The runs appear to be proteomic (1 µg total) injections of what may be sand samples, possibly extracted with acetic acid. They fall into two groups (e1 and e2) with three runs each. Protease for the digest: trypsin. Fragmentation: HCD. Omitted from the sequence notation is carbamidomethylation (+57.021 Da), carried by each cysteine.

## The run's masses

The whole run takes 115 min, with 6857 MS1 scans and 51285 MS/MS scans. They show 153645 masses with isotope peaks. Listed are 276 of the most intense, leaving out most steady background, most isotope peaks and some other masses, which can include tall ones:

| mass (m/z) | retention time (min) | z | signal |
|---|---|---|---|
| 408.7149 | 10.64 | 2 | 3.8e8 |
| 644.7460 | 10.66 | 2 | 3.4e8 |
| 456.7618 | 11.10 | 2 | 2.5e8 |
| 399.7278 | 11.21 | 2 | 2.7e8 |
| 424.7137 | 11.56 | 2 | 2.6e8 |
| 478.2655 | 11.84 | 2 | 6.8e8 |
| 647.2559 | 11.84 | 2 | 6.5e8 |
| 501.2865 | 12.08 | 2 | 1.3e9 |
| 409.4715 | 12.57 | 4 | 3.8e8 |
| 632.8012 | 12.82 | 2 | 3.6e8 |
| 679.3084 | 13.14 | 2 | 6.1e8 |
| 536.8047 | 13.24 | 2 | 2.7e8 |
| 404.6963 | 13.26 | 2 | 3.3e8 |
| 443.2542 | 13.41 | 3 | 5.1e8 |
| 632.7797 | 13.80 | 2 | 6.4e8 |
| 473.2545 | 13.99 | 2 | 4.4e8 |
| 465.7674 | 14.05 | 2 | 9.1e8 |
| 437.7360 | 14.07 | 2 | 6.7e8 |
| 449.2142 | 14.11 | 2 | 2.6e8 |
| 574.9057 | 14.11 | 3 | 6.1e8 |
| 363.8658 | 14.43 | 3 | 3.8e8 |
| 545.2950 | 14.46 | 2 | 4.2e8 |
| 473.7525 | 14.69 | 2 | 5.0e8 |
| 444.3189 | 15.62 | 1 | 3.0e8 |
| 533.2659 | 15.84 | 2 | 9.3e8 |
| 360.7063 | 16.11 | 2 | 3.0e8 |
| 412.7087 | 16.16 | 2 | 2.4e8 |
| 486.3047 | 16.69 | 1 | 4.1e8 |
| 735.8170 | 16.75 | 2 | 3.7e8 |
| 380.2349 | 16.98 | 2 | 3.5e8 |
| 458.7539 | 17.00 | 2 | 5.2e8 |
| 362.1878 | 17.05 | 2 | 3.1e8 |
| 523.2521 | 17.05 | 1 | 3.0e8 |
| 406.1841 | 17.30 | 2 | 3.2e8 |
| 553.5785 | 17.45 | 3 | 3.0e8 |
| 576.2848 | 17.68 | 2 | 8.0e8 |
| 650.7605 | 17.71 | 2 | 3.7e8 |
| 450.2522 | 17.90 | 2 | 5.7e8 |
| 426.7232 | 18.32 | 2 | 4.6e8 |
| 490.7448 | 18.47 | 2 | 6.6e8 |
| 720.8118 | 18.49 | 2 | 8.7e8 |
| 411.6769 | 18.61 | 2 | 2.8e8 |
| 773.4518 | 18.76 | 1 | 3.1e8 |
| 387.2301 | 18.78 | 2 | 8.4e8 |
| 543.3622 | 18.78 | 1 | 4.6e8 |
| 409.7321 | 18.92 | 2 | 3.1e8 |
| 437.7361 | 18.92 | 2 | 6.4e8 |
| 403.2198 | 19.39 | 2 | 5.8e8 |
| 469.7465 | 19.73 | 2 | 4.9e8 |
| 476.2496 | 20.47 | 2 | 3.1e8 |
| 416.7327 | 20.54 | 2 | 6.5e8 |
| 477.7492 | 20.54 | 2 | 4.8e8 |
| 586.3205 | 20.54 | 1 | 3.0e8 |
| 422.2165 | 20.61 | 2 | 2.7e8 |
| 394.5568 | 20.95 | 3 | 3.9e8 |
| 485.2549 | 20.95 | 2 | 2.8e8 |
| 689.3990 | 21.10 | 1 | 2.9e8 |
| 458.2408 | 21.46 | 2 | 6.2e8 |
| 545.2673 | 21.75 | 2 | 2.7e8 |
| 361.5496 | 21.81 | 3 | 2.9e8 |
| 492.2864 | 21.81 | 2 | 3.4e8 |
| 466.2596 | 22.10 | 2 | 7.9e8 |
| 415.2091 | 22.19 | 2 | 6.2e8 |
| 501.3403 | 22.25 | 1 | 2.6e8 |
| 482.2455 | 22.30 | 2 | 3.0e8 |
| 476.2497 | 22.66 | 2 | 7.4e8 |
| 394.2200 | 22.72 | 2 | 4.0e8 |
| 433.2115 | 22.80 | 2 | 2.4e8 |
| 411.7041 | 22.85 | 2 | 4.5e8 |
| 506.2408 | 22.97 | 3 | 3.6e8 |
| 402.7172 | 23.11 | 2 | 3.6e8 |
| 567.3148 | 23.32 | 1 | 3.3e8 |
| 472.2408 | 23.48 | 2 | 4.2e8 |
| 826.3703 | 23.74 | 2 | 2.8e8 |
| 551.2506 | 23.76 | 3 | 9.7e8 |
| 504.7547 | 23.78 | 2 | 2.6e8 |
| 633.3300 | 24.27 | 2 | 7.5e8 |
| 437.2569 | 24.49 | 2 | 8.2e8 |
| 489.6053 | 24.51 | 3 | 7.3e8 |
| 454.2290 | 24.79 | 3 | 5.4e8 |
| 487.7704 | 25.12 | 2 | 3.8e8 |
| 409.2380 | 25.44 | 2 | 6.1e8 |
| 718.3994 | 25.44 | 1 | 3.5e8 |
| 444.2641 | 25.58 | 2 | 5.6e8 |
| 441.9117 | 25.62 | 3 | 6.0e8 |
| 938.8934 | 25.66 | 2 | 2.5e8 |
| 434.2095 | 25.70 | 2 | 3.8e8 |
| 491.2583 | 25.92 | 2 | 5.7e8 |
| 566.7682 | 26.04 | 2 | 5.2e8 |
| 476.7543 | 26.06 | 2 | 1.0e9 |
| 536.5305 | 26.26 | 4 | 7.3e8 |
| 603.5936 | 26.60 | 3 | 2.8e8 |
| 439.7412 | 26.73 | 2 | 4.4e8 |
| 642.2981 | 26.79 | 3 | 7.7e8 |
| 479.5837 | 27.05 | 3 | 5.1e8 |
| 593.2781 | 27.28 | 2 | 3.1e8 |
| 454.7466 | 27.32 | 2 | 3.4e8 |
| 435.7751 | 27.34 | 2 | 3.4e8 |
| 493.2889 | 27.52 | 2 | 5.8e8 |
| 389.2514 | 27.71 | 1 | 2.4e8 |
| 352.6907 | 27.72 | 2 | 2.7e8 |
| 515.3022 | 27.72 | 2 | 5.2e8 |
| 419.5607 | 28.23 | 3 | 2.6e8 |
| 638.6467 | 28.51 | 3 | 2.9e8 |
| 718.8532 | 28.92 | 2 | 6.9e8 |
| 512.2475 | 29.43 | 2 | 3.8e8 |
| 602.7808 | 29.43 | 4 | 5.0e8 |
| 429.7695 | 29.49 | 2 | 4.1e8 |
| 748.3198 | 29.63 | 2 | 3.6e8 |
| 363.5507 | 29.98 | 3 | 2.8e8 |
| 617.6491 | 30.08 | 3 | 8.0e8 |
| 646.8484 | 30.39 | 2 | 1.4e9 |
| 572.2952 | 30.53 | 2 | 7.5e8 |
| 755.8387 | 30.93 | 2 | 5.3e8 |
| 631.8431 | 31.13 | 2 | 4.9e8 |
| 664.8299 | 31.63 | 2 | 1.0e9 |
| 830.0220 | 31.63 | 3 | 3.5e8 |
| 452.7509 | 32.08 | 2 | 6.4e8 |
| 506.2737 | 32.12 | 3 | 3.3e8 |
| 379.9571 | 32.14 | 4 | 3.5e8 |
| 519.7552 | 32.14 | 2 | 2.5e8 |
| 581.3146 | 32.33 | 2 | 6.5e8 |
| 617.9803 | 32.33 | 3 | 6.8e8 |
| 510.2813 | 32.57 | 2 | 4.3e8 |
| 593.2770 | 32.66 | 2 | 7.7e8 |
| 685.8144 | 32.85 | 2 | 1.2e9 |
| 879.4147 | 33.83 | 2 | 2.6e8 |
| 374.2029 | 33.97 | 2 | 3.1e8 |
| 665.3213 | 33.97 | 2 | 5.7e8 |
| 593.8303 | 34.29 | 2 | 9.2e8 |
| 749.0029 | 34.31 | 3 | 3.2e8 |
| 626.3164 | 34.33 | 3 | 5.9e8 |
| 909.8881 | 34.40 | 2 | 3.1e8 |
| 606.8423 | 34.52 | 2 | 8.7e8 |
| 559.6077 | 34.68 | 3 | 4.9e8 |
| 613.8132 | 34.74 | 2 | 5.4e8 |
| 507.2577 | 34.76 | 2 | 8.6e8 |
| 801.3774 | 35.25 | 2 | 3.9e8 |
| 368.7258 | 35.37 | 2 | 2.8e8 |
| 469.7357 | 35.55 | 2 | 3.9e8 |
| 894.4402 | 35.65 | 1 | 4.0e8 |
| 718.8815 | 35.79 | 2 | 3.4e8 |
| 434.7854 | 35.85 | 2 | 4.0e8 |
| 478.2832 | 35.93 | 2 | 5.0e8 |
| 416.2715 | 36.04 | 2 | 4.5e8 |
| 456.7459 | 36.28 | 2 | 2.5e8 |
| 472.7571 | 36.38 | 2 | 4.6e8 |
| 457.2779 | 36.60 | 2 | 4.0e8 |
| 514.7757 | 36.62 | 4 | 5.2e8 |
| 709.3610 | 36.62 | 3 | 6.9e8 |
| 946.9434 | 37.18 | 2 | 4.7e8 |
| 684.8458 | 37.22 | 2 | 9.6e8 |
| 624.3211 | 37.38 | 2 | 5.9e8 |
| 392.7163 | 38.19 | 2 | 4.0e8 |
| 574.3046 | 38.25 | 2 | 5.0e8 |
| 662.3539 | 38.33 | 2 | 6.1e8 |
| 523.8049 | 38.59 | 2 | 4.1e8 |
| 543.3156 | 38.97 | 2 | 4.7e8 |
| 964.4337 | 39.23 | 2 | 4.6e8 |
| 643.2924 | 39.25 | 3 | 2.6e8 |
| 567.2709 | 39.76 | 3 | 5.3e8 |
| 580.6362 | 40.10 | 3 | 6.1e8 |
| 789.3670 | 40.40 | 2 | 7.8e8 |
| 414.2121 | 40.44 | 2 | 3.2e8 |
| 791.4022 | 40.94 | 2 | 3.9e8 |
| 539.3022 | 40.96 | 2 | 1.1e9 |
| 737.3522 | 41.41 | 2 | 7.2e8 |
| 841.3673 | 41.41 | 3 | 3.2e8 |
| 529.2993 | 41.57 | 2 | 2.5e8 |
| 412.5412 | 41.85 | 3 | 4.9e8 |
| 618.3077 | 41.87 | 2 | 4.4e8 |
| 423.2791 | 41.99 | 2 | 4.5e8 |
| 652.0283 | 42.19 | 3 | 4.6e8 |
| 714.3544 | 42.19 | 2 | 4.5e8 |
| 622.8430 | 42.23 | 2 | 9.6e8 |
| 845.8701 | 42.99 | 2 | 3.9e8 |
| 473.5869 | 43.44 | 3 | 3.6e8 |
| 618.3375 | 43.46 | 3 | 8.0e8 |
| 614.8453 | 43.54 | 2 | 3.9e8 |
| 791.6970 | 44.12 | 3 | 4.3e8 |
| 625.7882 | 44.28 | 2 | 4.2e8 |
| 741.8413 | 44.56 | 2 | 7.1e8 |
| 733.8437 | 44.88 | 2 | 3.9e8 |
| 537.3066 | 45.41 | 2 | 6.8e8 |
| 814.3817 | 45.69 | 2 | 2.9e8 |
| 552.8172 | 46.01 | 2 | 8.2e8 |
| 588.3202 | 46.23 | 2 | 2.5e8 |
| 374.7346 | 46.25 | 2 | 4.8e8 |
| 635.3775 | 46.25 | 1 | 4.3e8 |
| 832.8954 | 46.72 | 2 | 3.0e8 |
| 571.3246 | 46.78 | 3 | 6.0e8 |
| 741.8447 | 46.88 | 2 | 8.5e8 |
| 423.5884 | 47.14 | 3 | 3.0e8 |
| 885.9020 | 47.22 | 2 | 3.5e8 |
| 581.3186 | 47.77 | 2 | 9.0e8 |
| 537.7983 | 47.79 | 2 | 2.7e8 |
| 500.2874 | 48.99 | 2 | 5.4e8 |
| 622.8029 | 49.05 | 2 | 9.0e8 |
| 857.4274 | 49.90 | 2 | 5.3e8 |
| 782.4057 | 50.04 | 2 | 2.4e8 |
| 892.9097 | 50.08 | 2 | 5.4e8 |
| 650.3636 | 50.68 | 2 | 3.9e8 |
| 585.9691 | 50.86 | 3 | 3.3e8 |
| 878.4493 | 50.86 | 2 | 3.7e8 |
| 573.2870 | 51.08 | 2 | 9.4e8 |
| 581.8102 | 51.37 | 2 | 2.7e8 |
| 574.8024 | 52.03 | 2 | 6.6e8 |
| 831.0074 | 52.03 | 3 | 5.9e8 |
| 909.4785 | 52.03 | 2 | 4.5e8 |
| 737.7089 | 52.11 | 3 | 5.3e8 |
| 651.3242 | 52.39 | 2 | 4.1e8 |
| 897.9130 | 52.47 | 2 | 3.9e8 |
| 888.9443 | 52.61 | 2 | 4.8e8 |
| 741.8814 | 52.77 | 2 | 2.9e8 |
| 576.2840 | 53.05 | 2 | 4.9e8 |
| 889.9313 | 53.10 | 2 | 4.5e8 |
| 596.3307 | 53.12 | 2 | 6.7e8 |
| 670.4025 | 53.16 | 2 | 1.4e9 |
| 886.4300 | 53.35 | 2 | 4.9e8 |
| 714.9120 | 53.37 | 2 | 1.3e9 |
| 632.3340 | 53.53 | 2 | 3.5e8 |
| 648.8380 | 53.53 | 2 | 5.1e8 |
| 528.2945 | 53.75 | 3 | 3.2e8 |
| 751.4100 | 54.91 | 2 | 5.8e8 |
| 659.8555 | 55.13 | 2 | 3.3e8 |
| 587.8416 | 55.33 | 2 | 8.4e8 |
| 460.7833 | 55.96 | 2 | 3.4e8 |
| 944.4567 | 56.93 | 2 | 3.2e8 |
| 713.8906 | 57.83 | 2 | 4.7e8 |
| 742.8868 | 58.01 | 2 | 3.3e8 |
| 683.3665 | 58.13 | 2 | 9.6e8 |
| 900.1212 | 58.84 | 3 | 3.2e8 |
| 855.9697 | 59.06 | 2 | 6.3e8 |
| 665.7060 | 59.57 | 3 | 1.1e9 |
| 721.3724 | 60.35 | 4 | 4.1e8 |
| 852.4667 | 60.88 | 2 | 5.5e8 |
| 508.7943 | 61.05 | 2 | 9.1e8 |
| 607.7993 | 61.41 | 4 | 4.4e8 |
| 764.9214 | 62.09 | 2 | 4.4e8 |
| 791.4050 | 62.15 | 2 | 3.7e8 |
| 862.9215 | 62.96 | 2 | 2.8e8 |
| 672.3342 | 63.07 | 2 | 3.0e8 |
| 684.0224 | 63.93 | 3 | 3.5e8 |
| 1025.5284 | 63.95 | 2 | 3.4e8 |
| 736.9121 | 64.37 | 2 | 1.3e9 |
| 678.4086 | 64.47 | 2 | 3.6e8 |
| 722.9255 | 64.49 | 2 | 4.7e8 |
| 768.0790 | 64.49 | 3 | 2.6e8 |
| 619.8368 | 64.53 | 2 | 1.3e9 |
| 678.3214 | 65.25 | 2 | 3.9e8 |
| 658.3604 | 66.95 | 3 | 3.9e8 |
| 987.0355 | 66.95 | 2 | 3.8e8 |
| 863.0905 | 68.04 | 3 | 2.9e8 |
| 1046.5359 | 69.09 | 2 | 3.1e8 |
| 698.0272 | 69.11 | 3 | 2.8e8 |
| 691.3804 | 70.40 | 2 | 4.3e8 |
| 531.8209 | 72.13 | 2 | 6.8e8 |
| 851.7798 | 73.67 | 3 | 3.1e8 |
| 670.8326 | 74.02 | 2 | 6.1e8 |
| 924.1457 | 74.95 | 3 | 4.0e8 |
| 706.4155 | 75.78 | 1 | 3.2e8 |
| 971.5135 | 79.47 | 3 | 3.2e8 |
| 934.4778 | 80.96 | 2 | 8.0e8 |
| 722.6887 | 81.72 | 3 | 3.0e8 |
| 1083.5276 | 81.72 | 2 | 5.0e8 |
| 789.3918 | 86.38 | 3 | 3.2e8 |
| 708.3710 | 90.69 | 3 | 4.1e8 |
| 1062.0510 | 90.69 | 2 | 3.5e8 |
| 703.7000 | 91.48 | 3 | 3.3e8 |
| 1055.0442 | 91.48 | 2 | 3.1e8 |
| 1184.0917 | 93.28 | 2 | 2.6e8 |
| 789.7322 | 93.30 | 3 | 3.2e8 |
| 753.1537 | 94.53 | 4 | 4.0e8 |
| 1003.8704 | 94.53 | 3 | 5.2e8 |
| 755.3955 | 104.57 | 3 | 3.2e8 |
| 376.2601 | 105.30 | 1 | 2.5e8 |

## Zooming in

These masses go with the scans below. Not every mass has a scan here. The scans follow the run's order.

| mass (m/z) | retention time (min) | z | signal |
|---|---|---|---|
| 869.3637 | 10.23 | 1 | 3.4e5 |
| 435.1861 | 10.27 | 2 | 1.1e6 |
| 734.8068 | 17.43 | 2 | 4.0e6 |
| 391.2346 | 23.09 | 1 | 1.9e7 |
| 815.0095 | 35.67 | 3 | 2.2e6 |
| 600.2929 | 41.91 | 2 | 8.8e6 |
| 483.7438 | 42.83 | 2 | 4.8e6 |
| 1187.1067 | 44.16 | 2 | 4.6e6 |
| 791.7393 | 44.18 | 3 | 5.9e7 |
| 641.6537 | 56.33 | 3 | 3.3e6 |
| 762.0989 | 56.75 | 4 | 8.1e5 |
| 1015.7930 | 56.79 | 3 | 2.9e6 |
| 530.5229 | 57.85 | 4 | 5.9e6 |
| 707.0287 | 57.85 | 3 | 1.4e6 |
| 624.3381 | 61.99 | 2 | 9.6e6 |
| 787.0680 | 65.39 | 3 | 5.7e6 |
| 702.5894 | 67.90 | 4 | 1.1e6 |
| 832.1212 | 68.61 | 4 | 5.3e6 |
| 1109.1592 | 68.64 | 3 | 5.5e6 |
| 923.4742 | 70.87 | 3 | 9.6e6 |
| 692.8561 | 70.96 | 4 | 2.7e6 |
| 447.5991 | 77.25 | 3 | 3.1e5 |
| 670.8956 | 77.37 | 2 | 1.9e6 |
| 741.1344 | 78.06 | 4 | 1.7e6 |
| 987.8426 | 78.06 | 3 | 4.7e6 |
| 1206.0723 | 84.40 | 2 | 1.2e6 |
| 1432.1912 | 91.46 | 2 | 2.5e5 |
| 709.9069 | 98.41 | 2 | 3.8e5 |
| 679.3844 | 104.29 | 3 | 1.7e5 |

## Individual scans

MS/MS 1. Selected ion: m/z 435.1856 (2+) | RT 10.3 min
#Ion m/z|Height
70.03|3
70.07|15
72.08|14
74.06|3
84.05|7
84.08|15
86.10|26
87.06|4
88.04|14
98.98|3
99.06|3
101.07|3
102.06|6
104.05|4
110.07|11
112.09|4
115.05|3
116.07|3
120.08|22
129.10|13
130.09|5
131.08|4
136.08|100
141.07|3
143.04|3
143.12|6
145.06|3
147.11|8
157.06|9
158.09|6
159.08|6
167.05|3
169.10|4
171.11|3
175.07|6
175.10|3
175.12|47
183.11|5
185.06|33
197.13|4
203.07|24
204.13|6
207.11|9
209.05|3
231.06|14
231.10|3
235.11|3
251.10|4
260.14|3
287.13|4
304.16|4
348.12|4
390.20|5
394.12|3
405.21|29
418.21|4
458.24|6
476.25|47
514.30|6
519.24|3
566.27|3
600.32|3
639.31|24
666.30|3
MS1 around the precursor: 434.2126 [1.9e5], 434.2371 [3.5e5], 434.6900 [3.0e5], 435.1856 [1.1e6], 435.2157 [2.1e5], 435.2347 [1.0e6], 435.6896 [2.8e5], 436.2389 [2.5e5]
Match: DDYATER (99%)
Interpreted peaks: 74.06 (imm T) | 84.05 (imm E-H2O) | 88.04 (a_1) | 102.06 (imm E) | 112.09 (imm R-NH3) | 136.08 (imm Y) | 158.09 (y_1-NH3) | 175.12 (y_1) | 203.07 (a_2) | 207.11 (internal-YA-CO) | 231.06 (b_2) | 231.10 (internal-TE) | 235.11 (internal-YA) | 287.13 (y_2-NH3) | 304.16 (y_2) | 394.12 (b_3) | 405.21 (y_3) | 458.24 (y_4-H2O) | 476.25 (y_4) | 639.31 (y_5)

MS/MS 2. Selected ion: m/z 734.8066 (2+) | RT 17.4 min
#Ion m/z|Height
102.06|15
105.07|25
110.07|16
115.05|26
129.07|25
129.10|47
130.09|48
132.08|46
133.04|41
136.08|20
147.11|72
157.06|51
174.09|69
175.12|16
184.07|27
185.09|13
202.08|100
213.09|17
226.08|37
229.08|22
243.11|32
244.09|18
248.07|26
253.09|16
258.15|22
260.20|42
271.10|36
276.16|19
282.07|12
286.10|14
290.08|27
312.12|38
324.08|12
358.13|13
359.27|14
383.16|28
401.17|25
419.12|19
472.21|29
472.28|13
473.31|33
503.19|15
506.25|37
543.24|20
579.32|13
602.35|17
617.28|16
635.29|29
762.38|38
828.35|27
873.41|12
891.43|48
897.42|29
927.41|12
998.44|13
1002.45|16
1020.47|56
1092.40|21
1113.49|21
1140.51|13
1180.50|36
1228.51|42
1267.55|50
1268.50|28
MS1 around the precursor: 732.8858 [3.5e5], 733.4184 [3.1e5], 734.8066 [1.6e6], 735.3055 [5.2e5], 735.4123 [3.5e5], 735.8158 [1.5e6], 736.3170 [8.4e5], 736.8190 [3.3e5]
Match: NSSCEECENVIK (99%)
Interpreted peaks: 102.06 (imm E) | 129.10 (y_1-H2O) | 130.09 (y_1-NH3) | 133.04 (imm C(cam)) | 147.11 (y_1) | 174.09 (a_2) | 184.07 (b_2-H2O) | 202.08 (b_2) | 260.20 (y_2) | 271.10 (b_3-H2O) | 359.27 (y_3) | 419.12 (internal-CEE) | 473.31 (y_4) | 503.19 (internal-CENV) | 602.35 (y_5) | 762.38 (y_6) | 873.41 (y_7-H2O) | 891.43 (y_7) | 1002.45 (y_8-H2O) | 1020.47 (y_8) | 1180.50 (y_9) | 1267.55 (y_10)

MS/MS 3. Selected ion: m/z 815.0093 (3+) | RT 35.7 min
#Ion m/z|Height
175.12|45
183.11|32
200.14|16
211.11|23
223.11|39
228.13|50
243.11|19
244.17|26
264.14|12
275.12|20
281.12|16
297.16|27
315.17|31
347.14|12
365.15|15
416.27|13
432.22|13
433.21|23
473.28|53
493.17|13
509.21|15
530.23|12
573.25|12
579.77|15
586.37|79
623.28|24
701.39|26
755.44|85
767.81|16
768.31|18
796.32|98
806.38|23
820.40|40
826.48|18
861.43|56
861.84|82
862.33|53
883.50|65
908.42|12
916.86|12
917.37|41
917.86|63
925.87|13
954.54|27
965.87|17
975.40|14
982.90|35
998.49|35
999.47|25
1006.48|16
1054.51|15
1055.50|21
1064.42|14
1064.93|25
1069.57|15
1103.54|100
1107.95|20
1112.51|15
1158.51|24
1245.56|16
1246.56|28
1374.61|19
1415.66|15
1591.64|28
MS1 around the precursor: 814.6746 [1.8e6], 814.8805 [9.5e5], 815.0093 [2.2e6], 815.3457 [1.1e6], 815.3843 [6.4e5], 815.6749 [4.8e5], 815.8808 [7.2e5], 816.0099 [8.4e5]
Match: LNSYNQMGCESCHCDIGGALR isolated at M+1 (99%)
Interpreted peaks: 175.12 (y_1) | 200.14 (a_2) | 211.11 (b_2-NH3) | 228.13 (b_2) | 243.11 (internal-NQ) | 297.16 (b_3-H2O) | 315.17 (b_3) | 347.14 (internal-NSY-H2O) | 365.15 (internal-NSY) | 416.27 (y_4) | 473.28 (y_5) | 579.77 (y_10 2+) | 586.37 (y_6) | 623.28 (y_11 2+) | 701.39 (y_7) | 767.81 (y_13 2+) | 768.31 (y_13 2+ isotope) | 796.32 (y_14 2+) | 861.43 (y_8) | 861.84 (y_15 2+) | 916.86 (y_16-H2O 2+) | 917.37 (y_16-NH3 2+) | 925.87 (y_16 2+) | 982.90 (y_17 2+) | 998.49 (y_9) | 1064.42 (y_18 2+) | 1064.93 (y_18 2+ isotope) | 1107.95 (y_19 2+) | 1158.51 (y_10) | 1245.56 (y_11) | 1246.56 (y_11 isotope) | 1374.61 (y_12) | 1591.64 (y_14)

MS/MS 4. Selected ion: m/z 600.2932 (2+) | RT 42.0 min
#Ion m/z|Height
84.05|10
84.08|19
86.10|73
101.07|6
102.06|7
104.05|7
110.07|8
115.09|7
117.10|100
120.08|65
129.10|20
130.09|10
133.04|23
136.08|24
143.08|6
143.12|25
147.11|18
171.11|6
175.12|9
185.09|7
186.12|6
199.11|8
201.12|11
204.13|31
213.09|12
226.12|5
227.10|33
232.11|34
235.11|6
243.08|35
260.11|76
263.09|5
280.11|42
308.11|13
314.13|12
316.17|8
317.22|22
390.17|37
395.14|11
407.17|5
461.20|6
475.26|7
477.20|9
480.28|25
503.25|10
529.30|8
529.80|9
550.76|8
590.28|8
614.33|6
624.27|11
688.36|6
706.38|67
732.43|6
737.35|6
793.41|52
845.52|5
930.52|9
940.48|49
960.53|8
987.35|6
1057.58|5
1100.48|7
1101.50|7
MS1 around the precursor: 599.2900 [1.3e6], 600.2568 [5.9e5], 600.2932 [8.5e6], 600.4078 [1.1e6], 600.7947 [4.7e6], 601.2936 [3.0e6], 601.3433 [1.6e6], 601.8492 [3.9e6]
Match: VCFSPEYLGK (99%)
Interpreted peaks: 84.05 (imm E-H2O) | 84.08 (imm K-NH3) | 86.10 (imm L/I) | 102.06 (imm E) | 120.08 (imm F) | 129.10 (y_1-H2O) | 130.09 (y_1-NH3) | 133.04 (imm C(cam)) | 136.08 (imm Y) | 143.12 (internal-LG-CO) | 147.11 (y_1) | 171.11 (internal-LG) | 185.09 (internal-SP) | 186.12 (y_2-H2O) | 199.11 (internal-PE-CO) | 204.13 (y_2) | 227.10 (internal-PE) | 232.11 (a_2) | 235.11 (internal-FS) | 260.11 (b_2) | 280.11 (internal-CF-CO) | 308.11 (internal-CF) | 314.13 (internal-SPE) | 317.22 (y_3) | 390.17 (internal-PEY) | 395.14 (internal-CFS) | 407.17 (b_3) | 461.20 (internal-FSPE) | 477.20 (internal-SPEY) | 480.28 (y_4) | 503.25 (internal-PEYL) | 550.76 (y_9 2+) | 688.36 (y_6-H2O) | 706.38 (y_6) | 793.41 (y_7) | 940.48 (y_8)

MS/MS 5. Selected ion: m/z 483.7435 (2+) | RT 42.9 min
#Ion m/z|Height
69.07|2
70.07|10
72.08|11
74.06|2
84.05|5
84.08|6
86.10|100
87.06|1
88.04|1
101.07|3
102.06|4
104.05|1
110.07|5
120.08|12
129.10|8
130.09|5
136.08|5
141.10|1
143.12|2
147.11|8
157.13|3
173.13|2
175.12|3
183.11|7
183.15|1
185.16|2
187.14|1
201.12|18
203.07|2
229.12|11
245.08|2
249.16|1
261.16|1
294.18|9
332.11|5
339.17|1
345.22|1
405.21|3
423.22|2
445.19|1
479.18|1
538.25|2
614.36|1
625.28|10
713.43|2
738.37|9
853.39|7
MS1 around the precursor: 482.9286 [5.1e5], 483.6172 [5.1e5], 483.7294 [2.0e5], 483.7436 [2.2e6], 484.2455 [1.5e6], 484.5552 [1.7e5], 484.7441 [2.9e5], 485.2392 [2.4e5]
Match: LDISDEFK (99%)
Interpreted peaks: 84.05 (imm E-H2O) | 84.08 (imm K-NH3) | 86.10 (imm L/I) | 88.04 (imm D) | 102.06 (imm E) | 120.08 (imm F) | 129.10 (y_1-H2O) | 130.09 (y_1-NH3) | 147.11 (y_1) | 201.12 (a_2) | 203.07 (internal-SD) | 229.12 (b_2) | 245.08 (internal-DE) | 294.18 (y_2) | 332.11 (internal-SDE) | 405.21 (y_3-H2O) | 423.22 (y_3) | 445.19 (internal-ISDE) | 479.18 (internal-SDEF) | 538.25 (y_4) | 625.28 (y_5) | 738.37 (y_6) | 853.39 (y_7)

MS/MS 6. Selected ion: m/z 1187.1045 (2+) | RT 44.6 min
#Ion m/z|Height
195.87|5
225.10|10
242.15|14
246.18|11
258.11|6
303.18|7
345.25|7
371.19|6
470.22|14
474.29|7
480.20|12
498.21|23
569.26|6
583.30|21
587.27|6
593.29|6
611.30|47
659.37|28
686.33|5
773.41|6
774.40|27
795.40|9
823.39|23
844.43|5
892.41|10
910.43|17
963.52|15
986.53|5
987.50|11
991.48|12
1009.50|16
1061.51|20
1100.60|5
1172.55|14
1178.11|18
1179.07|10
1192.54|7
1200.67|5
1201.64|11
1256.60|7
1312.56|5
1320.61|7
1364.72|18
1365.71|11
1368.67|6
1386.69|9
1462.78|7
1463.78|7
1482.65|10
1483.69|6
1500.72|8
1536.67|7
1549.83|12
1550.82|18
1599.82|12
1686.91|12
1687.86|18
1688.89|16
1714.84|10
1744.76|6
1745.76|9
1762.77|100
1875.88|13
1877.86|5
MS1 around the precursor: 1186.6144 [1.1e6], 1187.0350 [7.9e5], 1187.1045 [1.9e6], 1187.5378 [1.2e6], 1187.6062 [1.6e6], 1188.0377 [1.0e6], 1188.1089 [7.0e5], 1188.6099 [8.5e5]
Match: LQESEVHSVYTLNVN(deam)GQEVVK (99%)
Interpreted peaks: 225.10 (internal-HS) | 242.15 (b_2) | 246.18 (y_2) | 258.11 (internal-QE) | 345.25 (y_3) | 371.19 (b_3) | 474.29 (y_4) | 569.26 (b_5-H2O) | 587.27 (b_5) | 659.37 (y_6) | 686.33 (b_6) | 774.40 (y_7) | 795.40 (a_7) | 823.39 (b_7) | 844.43 (y_15 2+) | 892.41 (b_8-H2O) | 910.43 (b_8) | 987.50 (y_9) | 991.48 (b_9-H2O) | 1009.50 (b_9) | 1100.60 (y_10) | 1172.55 (b_10) | 1178.11 (precursor-H2O 2+) | 1201.64 (y_11) | 1364.72 (y_12) | 1368.67 (b_12-H2O) | 1386.69 (b_12) | 1463.78 (y_13) | 1500.72 (b_13) | 1550.82 (y_14) | 1599.82 (b_14) | 1687.86 (y_15) | 1714.84 (b_15)

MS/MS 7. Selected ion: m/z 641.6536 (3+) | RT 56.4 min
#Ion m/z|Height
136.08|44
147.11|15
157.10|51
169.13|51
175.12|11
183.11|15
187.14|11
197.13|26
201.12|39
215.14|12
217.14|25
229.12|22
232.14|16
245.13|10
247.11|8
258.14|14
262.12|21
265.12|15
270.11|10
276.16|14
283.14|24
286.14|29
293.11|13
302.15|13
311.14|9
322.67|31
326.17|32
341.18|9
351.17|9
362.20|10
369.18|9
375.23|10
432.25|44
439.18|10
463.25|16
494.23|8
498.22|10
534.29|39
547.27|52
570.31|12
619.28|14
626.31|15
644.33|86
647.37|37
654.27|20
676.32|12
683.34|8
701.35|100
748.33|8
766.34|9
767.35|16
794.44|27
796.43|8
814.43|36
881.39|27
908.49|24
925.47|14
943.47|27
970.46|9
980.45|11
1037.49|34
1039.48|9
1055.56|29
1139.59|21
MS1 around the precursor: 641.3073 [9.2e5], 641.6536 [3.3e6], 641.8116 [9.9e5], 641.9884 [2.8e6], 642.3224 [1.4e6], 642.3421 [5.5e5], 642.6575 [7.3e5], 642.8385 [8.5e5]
Match: GVEYFSTPVELGPN(deam)GVEK (99%)
Interpreted peaks: 136.08 (imm Y) | 147.11 (y_1) | 157.10 (b_2) | 169.13 (internal-PV-CO) | 197.13 (internal-PV) | 201.12 (internal-VE-CO) | 229.12 (internal-VE) | 258.14 (a_3) | 265.12 (internal-EY-CO) | 270.11 (internal-GPN(deam)) | 276.16 (y_2) | 283.14 (internal-YF-CO) | 286.14 (b_3) | 293.11 (internal-EY) | 311.14 (internal-YF) | 322.67 (y_6 2+) | 326.17 (internal-PVE) | 351.17 (y_7 2+) | 369.18 (internal-PN(deam)GV) | 375.23 (y_3) | 432.25 (y_4) | 498.22 (internal-PN(deam)GVE) | 547.27 (y_5) | 570.31 (y_11 2+) | 626.31 (y_6-H2O) | 644.33 (y_6) | 683.34 (y_7-H2O) | 701.35 (y_7) | 766.34 (b_7-H2O) | 814.43 (y_8) | 925.47 (y_9-H2O) | 943.47 (y_9) | 1139.59 (y_11)

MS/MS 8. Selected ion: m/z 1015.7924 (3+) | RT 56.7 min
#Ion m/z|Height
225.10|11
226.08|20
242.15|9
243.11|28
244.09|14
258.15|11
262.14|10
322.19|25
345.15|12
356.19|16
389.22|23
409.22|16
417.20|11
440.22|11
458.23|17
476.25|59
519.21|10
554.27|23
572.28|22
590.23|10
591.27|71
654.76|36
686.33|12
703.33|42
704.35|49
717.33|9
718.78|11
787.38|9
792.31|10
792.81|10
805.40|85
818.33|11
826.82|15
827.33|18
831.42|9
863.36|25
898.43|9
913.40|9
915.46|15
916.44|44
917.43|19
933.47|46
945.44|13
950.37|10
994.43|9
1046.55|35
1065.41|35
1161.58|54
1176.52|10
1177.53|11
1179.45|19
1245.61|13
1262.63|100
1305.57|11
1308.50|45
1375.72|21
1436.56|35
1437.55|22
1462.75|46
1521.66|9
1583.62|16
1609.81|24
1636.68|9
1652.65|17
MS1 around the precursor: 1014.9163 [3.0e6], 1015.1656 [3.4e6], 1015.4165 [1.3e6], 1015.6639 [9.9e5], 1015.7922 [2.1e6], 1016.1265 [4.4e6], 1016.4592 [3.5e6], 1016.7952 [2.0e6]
Match: AIHSYMCSDNEQFSITDIQTLDSNQK (99%)
Interpreted peaks: 225.10 (internal-HS) | 226.08 (internal-NE-H2O) | 242.15 (internal-IQ) | 243.11 (internal-NQ) | 244.09 (internal-NE) | 258.15 (y_2-NH3) | 322.19 (b_3) | 389.22 (y_3) | 409.22 (b_4) | 417.20 (internal-SITD) | 458.23 (y_4-H2O) | 476.25 (y_4) | 554.27 (b_5-H2O) | 572.28 (b_5) | 590.23 (b_10 2+) | 591.27 (y_5) | 654.76 (b_11 2+) | 703.33 (b_6) | 704.35 (y_6) | 718.78 (b_12 2+) | 787.38 (y_7-H2O) | 792.31 (b_13 2+) | 792.81 (b_13 2+ isotope) | 805.40 (y_7) | 826.82 (b_14-H2O 2+) | 827.33 (b_14-NH3 2+) | 863.36 (b_7) | 915.46 (y_8-H2O) | 916.44 (y_8-NH3) | 933.47 (y_8) | 950.37 (b_8) | 1046.55 (y_9) | 1065.41 (b_9) | 1161.58 (y_10) | 1179.45 (b_10) | 1245.61 (y_11-NH3) | 1262.63 (y_11) | 1308.50 (b_11) | 1375.72 (y_12) | 1436.56 (b_12) | 1462.75 (y_13) | 1583.62 (b_13) | 1609.81 (y_14) | 1652.65 (b_14-H2O)

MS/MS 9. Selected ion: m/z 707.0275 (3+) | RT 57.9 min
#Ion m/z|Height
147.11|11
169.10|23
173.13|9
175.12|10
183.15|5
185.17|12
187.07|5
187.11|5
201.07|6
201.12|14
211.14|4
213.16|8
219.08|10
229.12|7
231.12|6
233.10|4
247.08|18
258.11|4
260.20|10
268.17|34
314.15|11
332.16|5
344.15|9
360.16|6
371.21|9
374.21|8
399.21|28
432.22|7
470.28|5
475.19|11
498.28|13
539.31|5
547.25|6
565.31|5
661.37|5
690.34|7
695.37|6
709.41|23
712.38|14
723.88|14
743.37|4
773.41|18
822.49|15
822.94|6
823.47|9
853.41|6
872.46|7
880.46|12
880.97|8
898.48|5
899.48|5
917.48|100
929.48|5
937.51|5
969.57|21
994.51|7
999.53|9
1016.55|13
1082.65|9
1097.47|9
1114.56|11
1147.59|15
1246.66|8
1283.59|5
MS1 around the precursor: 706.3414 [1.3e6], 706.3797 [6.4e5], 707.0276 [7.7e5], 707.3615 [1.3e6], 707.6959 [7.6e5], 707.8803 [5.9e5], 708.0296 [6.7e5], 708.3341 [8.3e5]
Match: MDLDVVGHYSRPDVFQLK (99%)
Interpreted peaks: 147.11 (y_1) | 219.08 (a_2) | 247.08 (b_2) | 260.20 (y_2) | 268.17 (y_4 2+) | 332.16 (a_3) | 344.15 (internal-DLD) | 360.16 (b_3) | 475.19 (b_4) | 695.37 (y_11 2+) | 723.88 (y_12 2+) | 773.41 (y_13 2+) | 822.94 (y_14 2+) | 880.46 (y_15 2+) | 994.51 (y_17 2+)

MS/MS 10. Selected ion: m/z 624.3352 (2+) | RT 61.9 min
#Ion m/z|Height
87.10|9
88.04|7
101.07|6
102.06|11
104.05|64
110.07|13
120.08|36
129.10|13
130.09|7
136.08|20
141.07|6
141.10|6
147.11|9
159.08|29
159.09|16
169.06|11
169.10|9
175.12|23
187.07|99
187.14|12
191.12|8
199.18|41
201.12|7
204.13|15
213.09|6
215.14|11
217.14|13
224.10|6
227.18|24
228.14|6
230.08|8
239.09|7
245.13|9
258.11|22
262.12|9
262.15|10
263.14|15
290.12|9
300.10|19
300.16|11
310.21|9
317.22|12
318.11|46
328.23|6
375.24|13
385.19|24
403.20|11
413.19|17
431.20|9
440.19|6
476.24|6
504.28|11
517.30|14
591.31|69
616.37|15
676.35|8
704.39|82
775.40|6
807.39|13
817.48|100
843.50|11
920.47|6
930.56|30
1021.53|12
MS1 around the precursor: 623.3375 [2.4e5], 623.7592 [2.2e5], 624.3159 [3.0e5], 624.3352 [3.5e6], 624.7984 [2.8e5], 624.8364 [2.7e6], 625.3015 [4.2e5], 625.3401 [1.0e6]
Match: EGMILLSELSR (90%)
Interpreted peaks: 102.06 (a_1) | 104.05 (imm M) | 159.08 (a_2) | 169.06 (b_2-H2O) | 175.12 (y_1) | 187.07 (b_2) | 201.12 (internal-LS) | 262.15 (y_2) | 290.12 (a_3) | 300.10 (b_3-H2O) | 318.11 (b_3) | 375.24 (y_3) | 403.20 (a_4) | 413.19 (b_4-H2O) | 431.20 (b_4) | 504.28 (y_4) | 591.31 (y_5) | 704.39 (y_6) | 817.48 (y_7) | 930.56 (y_8)
Another precursor seems to contribute: LLTLMSLAEEK (2+, m/z 624.35): 147.11 (y_1) | 227.18 (b_2) | 328.23 (b_3) | 476.24 (y_4) | 676.35 (y_6) | 807.39 (y_7) | 920.47 (y_8) | 1021.53 (y_9)

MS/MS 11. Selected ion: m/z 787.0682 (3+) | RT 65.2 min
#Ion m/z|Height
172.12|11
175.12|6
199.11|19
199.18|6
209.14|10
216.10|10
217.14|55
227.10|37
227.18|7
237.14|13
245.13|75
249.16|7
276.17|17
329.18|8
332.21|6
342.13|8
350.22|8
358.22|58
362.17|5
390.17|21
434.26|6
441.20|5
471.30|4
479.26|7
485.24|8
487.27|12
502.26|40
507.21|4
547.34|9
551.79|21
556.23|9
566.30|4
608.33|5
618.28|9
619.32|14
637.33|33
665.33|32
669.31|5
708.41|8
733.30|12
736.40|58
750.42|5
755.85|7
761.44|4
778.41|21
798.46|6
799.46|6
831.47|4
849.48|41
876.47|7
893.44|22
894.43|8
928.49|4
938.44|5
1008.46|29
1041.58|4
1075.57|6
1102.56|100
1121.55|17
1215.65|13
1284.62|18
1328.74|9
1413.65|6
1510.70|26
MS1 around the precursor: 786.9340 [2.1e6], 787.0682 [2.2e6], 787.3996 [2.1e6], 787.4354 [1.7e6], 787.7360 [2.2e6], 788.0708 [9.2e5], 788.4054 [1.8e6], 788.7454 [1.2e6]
Match: HVIESAVIPEYLDDIYPETR (99%)
Interpreted peaks: 175.12 (y_1) | 199.11 (internal-PE-CO) | 209.14 (a_2) | 227.10 (internal-PE) | 237.14 (b_2) | 276.17 (y_2) | 332.21 (b_3-H2O) | 350.22 (b_3) | 390.17 (internal-PEY) | 479.26 (b_4) | 485.24 (y_4-NH3) | 502.26 (y_4) | 507.21 (internal-YLDD) | 566.30 (b_5) | 618.28 (internal-PEYLD) | 619.32 (b_6-H2O) | 637.33 (b_6) | 665.33 (y_5) | 708.41 (a_7) | 733.30 (internal-PEYLDD) | 736.40 (b_7) | 755.85 (y_12 2+) | 778.41 (y_6) | 831.47 (b_8-H2O) | 849.48 (b_8) | 893.44 (y_7) | 1008.46 (y_8) | 1075.57 (b_10) | 1102.56 (y_19-H2O 2+) | 1121.55 (y_9) | 1284.62 (y_10) | 1413.65 (y_11) | 1510.70 (y_12)

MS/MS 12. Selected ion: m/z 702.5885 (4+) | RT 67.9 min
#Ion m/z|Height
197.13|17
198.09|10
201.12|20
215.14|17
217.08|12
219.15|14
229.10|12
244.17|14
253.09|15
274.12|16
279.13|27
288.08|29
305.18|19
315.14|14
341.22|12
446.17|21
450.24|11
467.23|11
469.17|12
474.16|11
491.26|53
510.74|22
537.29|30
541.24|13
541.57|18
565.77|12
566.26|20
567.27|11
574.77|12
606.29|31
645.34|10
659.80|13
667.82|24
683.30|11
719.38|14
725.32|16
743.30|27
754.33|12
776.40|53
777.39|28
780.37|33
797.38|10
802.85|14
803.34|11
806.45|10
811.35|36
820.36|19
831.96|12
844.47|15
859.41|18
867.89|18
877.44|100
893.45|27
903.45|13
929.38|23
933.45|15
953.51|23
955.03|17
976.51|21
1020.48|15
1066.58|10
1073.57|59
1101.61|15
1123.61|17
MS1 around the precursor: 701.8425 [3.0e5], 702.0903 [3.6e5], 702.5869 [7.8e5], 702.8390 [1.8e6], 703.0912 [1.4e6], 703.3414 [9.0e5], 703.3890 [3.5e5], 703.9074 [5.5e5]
Match: N(deam)GDWQSIHTLSEHDLPVTGLDWGTK (85%)
Interpreted peaks: 288.08 (b_3) | 305.18 (y_3) | 446.17 (a_4) | 467.23 (internal-LSEH) | 469.17 (internal-SEHD) | 474.16 (b_4) | 491.26 (y_4) | 537.29 (y_10 2+) | 541.24 (b_14 3+) | 541.57 (b_14 3+ isotope) | 606.29 (y_5) | 719.38 (y_6) | 776.40 (y_7) | 811.35 (b_14 2+) | 867.89 (b_15 2+) | 877.44 (y_8) | 976.51 (y_9) | 1073.57 (y_10)

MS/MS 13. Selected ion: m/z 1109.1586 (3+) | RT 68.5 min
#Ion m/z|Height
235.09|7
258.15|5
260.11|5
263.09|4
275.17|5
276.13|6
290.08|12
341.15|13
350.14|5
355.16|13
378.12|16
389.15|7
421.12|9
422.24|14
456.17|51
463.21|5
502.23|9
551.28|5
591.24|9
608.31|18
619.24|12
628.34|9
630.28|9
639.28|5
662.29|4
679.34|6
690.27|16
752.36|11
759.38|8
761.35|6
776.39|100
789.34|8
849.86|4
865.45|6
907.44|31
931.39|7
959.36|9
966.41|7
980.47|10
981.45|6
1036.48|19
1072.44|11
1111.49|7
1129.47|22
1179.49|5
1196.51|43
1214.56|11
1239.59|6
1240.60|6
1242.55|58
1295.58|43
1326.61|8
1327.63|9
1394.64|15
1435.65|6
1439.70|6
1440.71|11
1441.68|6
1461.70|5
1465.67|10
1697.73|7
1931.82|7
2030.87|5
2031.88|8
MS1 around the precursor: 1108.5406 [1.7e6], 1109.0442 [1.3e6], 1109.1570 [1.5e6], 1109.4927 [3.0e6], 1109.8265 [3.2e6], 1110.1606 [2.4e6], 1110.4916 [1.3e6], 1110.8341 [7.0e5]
Match: MMDIDSEHLGIPDQDYAVVCEMPAGEFQK (99%)
Interpreted peaks: 235.09 (a_2) | 258.15 (y_2-NH3) | 260.11 (internal-VC) | 263.09 (b_2) | 275.17 (y_2) | 276.13 (internal-FQ) | 290.08 (internal-CE) | 341.15 (internal-PDQ) | 350.14 (internal-DYA) | 355.16 (internal-PAGE) | 378.12 (b_3) | 389.15 (internal-VCE) | 421.12 (internal-CEM) | 422.24 (y_3) | 456.17 (internal-PDQD) | 502.23 (internal-PAGEF) | 551.28 (y_4) | 608.31 (y_5) | 619.24 (internal-PDQDY) | 639.28 (y_11-H2O 2+) | 679.34 (y_6) | 690.27 (internal-PDQDYA) | 759.38 (y_7-NH3) | 776.39 (y_7) | 907.44 (y_8) | 959.36 (b_8) | 966.41 (b_17 2+) | 1036.48 (y_9) | 1072.44 (b_9) | 1129.47 (b_10) | 1179.49 (y_10-NH3) | 1196.51 (y_10) | 1214.56 (a_11) | 1242.55 (b_11) | 1295.58 (y_11) | 1394.64 (y_12) | 1465.67 (y_13) | 1697.73 (b_15) | 1931.82 (b_17) | 2030.87 (b_18) | 2031.88 (b_18 isotope)

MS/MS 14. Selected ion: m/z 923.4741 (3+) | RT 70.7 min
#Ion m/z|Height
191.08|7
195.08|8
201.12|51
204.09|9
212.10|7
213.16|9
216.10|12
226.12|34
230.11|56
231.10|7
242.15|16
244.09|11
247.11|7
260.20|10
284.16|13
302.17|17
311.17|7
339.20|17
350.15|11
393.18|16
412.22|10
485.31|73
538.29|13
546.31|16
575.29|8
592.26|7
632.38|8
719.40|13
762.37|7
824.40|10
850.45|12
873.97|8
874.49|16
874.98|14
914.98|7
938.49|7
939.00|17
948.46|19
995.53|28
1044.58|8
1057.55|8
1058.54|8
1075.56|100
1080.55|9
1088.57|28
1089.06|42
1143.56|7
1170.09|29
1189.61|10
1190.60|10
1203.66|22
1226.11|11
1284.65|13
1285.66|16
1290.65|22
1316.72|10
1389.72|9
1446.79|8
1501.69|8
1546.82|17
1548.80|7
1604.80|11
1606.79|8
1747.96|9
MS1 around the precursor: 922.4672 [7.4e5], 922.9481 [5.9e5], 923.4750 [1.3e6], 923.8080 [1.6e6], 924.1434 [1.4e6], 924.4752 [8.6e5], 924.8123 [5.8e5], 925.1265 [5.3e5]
Match: TVTQYWNESLTELKPQMSFPQLK (99%)
Interpreted peaks: 201.12 (b_2) | 212.10 (internal-TQ-H2O) | 216.10 (internal-NE-CO) | 226.12 (internal-PQ) | 230.11 (internal-TQ) | 231.10 (internal-TE) | 242.15 (internal-QL) | 244.09 (internal-NE) | 260.20 (y_2) | 284.16 (b_3-H2O) | 302.17 (b_3) | 339.20 (internal-PQL) | 350.15 (internal-YW) | 393.18 (internal-TQY) | 412.22 (b_4-H2O) | 485.31 (y_4) | 538.29 (y_9 2+) | 575.29 (b_5-H2O) | 632.38 (y_5) | 719.40 (y_6) | 850.45 (y_7) | 873.97 (y_15 2+) | 938.49 (y_16 2+) | 939.00 (y_16 2+ isotope) | 995.53 (y_17 2+) | 1057.55 (y_9-H2O) | 1058.54 (y_9-NH3) | 1075.56 (y_9) | 1088.57 (y_18 2+) | 1089.06 (y_18 2+ isotope) | 1170.09 (y_19 2+) | 1203.66 (y_10) | 1284.65 (y_21 2+) | 1316.72 (y_11) | 1546.82 (y_13)

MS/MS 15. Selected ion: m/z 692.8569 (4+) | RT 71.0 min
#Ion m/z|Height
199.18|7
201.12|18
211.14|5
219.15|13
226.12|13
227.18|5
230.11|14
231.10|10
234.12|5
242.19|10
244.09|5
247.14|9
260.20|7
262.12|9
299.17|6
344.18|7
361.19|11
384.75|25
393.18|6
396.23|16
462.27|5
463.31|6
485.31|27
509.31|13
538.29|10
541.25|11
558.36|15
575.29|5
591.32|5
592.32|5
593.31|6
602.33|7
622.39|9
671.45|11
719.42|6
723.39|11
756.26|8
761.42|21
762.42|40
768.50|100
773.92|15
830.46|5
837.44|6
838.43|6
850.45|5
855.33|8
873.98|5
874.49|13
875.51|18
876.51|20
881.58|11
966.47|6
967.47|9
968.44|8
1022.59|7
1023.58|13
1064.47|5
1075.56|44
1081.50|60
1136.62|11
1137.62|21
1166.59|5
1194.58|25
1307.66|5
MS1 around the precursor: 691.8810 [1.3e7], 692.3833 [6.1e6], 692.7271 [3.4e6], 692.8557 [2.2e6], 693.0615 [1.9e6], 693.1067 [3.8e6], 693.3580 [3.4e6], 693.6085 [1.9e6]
The same neutral mass as scan 14, at another charge and at about the same time. The peaks in common include scan 14's b_2, y_2, y_4, y_7, y_9, y_9 2+ and y_15 2+.
Match: TVTQYWNESLTELKPQMSFPQLK (99%)
Interpreted peaks: 201.12 (b_2) | 242.19 (y_2-H2O) | 260.20 (y_2) | 344.18 (internal-LTE) | 393.18 (internal-TQY) | 485.31 (y_4) | 538.29 (y_9 2+) | 575.29 (b_5-H2O) | 602.33 (y_10 2+) | 723.39 (y_12 2+) | 773.92 (y_13 2+) | 830.46 (y_14 2+) | 850.45 (y_7) | 873.98 (y_15 2+) | 1075.56 (y_9)

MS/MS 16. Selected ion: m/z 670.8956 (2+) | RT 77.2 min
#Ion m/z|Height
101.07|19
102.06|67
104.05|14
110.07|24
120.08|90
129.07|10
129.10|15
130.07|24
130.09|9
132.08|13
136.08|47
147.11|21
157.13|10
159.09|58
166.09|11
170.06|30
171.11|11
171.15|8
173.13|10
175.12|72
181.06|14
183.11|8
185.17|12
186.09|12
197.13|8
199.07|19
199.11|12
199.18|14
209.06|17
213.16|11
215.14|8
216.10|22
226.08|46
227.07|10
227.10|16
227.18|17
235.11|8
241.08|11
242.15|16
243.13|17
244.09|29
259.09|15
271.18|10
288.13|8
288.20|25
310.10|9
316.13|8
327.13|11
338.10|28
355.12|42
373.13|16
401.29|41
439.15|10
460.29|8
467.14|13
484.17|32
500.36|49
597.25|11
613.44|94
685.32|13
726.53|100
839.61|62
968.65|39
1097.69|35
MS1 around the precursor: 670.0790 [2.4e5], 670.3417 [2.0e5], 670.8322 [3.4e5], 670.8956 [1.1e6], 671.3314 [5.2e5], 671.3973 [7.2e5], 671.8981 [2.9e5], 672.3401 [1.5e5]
Match: ENEELLLVLLR (99%)
Interpreted peaks: 102.06 (a_1) | 175.12 (y_1) | 185.17 (internal-LV-CO) | 199.18 (internal-LL-CO) | 213.16 (internal-LV) | 215.14 (internal-EL-CO) | 216.10 (a_2) | 226.08 (b_2-H2O) | 227.07 (b_2-NH3) | 227.18 (internal-LL) | 241.08 (internal-EE-H2O) | 243.13 (internal-EL) | 244.09 (b_2) | 259.09 (internal-EE) | 271.18 (y_2-NH3) | 288.20 (y_2) | 355.12 (b_3-H2O) | 373.13 (b_3) | 401.29 (y_3) | 484.17 (b_4-H2O) | 500.36 (y_4) | 597.25 (b_5-H2O) | 613.44 (y_5) | 726.53 (y_6) | 839.61 (y_7) | 968.65 (y_8) | 1097.69 (y_9)

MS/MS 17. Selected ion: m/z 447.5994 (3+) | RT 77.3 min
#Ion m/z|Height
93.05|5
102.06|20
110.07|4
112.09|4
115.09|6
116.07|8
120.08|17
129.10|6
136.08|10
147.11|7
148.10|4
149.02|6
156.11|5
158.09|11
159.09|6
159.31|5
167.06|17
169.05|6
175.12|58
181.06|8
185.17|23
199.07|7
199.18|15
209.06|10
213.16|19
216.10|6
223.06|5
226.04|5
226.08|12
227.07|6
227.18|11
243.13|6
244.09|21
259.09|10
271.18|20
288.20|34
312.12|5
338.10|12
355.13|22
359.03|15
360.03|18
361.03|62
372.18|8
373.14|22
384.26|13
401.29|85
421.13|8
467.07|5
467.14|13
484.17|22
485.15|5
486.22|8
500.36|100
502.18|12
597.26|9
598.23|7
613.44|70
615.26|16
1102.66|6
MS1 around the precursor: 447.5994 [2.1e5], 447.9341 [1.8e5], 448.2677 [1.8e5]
Same neutral mass as scan 16, at another charge and at about the same time. Recurring here: scan 16's b_2, b_3, y_1, y_2, y_3, y_4 and y_5.
Match: ENEELLLVLLR (99%)
Interpreted peaks: 102.06 (a_1) | 112.09 (imm R-NH3) | 158.09 (y_1-NH3) | 175.12 (y_1) | 185.17 (internal-LV-CO) | 199.18 (internal-LL-CO) | 213.16 (internal-LV) | 216.10 (a_2) | 226.08 (b_2-H2O) | 227.07 (b_2-NH3) | 227.18 (internal-LL) | 243.13 (internal-EL) | 244.09 (b_2) | 259.09 (internal-EE) | 271.18 (y_2-NH3) | 288.20 (y_2) | 355.13 (b_3-H2O) | 372.18 (internal-EEL) | 373.14 (b_3) | 384.26 (y_3-NH3) | 401.29 (y_3) | 484.17 (b_4-H2O) | 485.15 (b_4-NH3) | 486.22 (internal-NEEL) | 500.36 (y_4) | 502.18 (b_4) | 597.26 (b_5-H2O) | 598.23 (b_5-NH3) | 613.44 (y_5) | 615.26 (b_5)

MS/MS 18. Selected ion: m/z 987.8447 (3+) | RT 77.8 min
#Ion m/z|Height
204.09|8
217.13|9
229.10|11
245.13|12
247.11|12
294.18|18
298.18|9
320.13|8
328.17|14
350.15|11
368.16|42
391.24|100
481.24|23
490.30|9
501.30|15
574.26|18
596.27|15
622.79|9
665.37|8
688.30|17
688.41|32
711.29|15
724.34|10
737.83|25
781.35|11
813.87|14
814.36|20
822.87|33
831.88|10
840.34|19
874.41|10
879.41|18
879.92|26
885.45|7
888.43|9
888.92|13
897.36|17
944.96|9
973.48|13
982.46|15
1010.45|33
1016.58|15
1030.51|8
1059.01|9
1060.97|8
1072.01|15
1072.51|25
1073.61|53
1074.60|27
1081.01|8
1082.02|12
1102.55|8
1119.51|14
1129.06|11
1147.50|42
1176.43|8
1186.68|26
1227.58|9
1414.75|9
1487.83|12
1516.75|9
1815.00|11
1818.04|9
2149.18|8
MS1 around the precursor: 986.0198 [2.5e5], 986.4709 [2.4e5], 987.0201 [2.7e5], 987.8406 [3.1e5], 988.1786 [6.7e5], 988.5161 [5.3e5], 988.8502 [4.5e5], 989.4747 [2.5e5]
Match: (ac)-TSHLDDEGLHPMVSTLLGGGTLPTVPFK (99%)
Interpreted peaks: 217.13 (internal-PF-CO) | 229.10 (internal-PM) | 245.13 (internal-PF) | 294.18 (y_2) | 298.18 (internal-PTV) | 328.17 (internal-PMV) | 350.15 (b_3-H2O) | 368.16 (b_3) | 391.24 (y_3) | 481.24 (b_4) | 490.30 (y_4) | 574.26 (b_10 2+) | 596.27 (b_5) | 622.79 (b_11 2+) | 688.30 (b_12 2+) | 688.41 (y_6) | 711.29 (b_6) | 737.83 (b_13 2+) | 781.35 (b_14 2+) | 822.87 (b_15-H2O 2+) | 831.88 (b_15 2+) | 840.34 (b_7) | 879.41 (b_16-H2O 2+) | 879.92 (b_16-H2O 2+ isotope) | 888.43 (b_16 2+) | 897.36 (b_8) | 944.96 (b_17 2+) | 973.48 (b_18 2+) | 1010.45 (b_9) | 1016.58 (y_10) | 1030.51 (b_20 2+) | 1072.01 (b_21-H2O 2+) | 1072.51 (b_21-H2O 2+ isotope) | 1073.61 (y_11) | 1081.01 (b_21 2+) | 1119.51 (a_10) | 1147.50 (b_10) | 1186.68 (y_12) | 1487.83 (y_15) | 1815.00 (y_18)

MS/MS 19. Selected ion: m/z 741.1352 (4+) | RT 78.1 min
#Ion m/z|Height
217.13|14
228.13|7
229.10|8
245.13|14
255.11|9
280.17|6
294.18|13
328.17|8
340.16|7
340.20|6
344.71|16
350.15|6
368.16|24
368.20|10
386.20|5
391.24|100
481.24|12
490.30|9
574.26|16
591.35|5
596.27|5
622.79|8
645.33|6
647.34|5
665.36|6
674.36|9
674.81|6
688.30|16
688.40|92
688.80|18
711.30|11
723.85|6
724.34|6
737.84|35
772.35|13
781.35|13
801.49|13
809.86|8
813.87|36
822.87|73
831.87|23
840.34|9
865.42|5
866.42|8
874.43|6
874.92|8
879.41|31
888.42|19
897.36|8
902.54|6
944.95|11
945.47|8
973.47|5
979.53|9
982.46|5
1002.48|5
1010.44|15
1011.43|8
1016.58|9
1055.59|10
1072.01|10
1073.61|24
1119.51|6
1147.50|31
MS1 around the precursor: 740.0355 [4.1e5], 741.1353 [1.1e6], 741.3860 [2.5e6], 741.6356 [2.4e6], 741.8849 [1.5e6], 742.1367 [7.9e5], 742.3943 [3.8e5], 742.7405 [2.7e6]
Same neutral mass as scan 18, in a different charge state and at about the same time. Shared peaks include that scan's b_17 2+, b_18 2+, y_2, y_3, y_4, y_6, y_10 and y_11.
Match: (ac)-TSHLDDEGLHPMVSTLLGGGTLPTVPFK (99%)
Interpreted peaks: 217.13 (internal-PF-CO) | 228.13 (internal-LGG) | 229.10 (internal-PM) | 245.13 (internal-PF) | 294.18 (y_2) | 328.17 (internal-PMV) | 340.16 (a_3) | 344.71 (y_6 2+) | 350.15 (b_3-H2O) | 368.16 (b_3) | 391.24 (y_3) | 481.24 (b_4) | 490.30 (y_4) | 574.26 (b_10 2+) | 591.35 (y_5) | 596.27 (b_5) | 622.79 (b_11 2+) | 688.30 (b_12 2+) | 688.40 (y_6) | 688.80 (b_12 2+ isotope) | 711.30 (b_6) | 737.84 (b_13 2+) | 772.35 (b_14-H2O 2+) | 781.35 (b_14 2+) | 801.49 (y_7) | 822.87 (b_15-H2O 2+) | 831.87 (b_15 2+) | 840.34 (b_7) | 879.41 (b_16-H2O 2+) | 888.42 (b_16 2+) | 897.36 (b_8) | 902.54 (y_8) | 944.95 (b_17 2+) | 973.47 (b_18 2+) | 1010.44 (b_9) | 1016.58 (y_10) | 1055.59 (y_11-H2O) | 1072.01 (b_21-H2O 2+) | 1073.61 (y_11) | 1119.51 (a_10) | 1147.50 (b_10)

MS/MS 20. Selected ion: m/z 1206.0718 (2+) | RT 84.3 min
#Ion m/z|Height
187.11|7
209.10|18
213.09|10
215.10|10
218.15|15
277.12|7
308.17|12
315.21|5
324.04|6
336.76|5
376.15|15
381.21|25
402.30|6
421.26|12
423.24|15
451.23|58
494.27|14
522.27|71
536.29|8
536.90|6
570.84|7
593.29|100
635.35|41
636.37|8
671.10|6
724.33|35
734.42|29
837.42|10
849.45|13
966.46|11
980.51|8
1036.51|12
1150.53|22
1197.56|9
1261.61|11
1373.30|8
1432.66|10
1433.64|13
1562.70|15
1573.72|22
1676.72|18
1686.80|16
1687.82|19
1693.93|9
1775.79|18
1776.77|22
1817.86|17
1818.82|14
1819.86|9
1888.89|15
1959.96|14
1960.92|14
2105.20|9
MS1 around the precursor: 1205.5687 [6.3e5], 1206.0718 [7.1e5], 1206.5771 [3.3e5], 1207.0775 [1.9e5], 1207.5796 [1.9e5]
Match: no reliable match

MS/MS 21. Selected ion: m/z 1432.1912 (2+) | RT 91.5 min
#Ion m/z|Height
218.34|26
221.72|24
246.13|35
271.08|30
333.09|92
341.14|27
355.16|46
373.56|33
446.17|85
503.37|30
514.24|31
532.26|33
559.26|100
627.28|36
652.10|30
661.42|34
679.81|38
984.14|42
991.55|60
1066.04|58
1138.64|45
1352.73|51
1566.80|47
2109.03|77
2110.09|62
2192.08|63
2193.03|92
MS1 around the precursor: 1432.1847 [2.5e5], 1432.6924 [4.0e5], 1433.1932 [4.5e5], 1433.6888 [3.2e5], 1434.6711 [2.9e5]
Match: GDCLIIPDMYVNSGGVTVSYFEWLK (60%)
Interpreted peaks: 333.09 (b_3) | 446.17 (b_4) | 559.26 (b_5) | 2192.08 (y_19)

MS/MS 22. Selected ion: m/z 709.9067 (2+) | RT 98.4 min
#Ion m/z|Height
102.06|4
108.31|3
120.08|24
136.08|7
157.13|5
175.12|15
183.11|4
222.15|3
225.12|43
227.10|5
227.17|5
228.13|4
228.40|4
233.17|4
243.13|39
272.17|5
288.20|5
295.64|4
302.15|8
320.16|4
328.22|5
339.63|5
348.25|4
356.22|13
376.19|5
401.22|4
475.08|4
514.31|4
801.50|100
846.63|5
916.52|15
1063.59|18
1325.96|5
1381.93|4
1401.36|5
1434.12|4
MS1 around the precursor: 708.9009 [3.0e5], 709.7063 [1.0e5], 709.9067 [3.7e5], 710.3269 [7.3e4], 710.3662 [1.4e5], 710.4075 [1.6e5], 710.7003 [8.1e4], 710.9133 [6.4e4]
Match: (ac)-SLLFDPGFVILR (99%)
Interpreted peaks: 102.06 (a_1) | 120.08 (imm F) | 175.12 (y_1) | 225.12 (b_2-H2O) | 227.17 (internal-LL) | 243.13 (b_2) | 288.20 (y_2) | 302.15 (internal-PGF) | 328.22 (a_3) | 356.22 (b_3) | 376.19 (internal-LFD) | 401.22 (internal-PGFV) | 801.50 (y_7) | 916.52 (y_8) | 1063.59 (y_9)

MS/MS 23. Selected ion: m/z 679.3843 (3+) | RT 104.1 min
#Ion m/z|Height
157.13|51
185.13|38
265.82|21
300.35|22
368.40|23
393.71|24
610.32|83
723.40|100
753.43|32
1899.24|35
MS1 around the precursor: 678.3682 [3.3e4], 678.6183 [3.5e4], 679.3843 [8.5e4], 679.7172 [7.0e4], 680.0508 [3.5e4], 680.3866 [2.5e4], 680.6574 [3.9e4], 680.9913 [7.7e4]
Match: ALASITNSLLDTIIGFASTK (60%)
Interpreted peaks: 157.13 (a_2) | 185.13 (b_2) | 610.32 (y_6) | 723.40 (y_7)

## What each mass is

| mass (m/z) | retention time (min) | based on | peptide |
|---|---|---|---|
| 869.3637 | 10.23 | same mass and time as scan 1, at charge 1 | DDYATER |
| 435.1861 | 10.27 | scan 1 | DDYATER |
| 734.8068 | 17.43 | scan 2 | NSSCEECENVIK |
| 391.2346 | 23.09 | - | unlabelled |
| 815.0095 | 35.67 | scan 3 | LNSYNQMGCESCHCDIGGALR isolated at M+1 |
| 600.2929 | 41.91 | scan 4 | VCFSPEYLGK |
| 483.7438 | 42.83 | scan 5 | LDISDEFK |
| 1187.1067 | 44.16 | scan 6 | LQESEVHSVYTLNVN(deam)GQEVVK |
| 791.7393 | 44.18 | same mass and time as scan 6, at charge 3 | LQESEVHSVYTLNVN(deam)GQEVVK |
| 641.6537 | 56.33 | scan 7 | GVEYFSTPVELGPN(deam)GVEK |
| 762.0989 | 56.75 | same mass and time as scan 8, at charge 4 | AIHSYMCSDNEQFSITDIQTLDSNQK |
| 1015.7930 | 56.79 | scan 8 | AIHSYMCSDNEQFSITDIQTLDSNQK |
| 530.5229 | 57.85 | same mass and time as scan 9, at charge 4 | MDLDVVGHYSRPDVFQLK |
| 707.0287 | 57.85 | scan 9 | MDLDVVGHYSRPDVFQLK |
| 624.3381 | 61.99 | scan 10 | EGMILLSELSR |
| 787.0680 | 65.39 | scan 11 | HVIESAVIPEYLDDIYPETR |
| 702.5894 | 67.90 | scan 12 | N(deam)GDWQSIHTLSEHDLPVTGLDWGTK |
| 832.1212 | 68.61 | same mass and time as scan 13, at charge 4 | MMDIDSEHLGIPDQDYAVVCEMPAGEFQK |
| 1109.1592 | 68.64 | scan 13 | MMDIDSEHLGIPDQDYAVVCEMPAGEFQK |
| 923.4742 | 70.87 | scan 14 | TVTQYWNESLTELKPQMSFPQLK |
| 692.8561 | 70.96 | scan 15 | TVTQYWNESLTELKPQMSFPQLK |
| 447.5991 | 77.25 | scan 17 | ENEELLLVLLR |
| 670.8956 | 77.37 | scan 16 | ENEELLLVLLR |
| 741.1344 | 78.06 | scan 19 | (ac)-TSHLDDEGLHPMVSTLLGGGTLPTVPFK |
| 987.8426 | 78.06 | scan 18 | (ac)-TSHLDDEGLHPMVSTLLGGGTLPTVPFK |
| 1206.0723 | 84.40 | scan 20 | unlabelled |
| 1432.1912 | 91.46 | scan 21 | GDCLIIPDMYVNSGGVTVSYFEWLK (uncertain) |
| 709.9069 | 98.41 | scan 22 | (ac)-SLLFDPGFVILR |
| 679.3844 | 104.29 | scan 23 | ALASITNSLLDTIIGFASTK (uncertain) |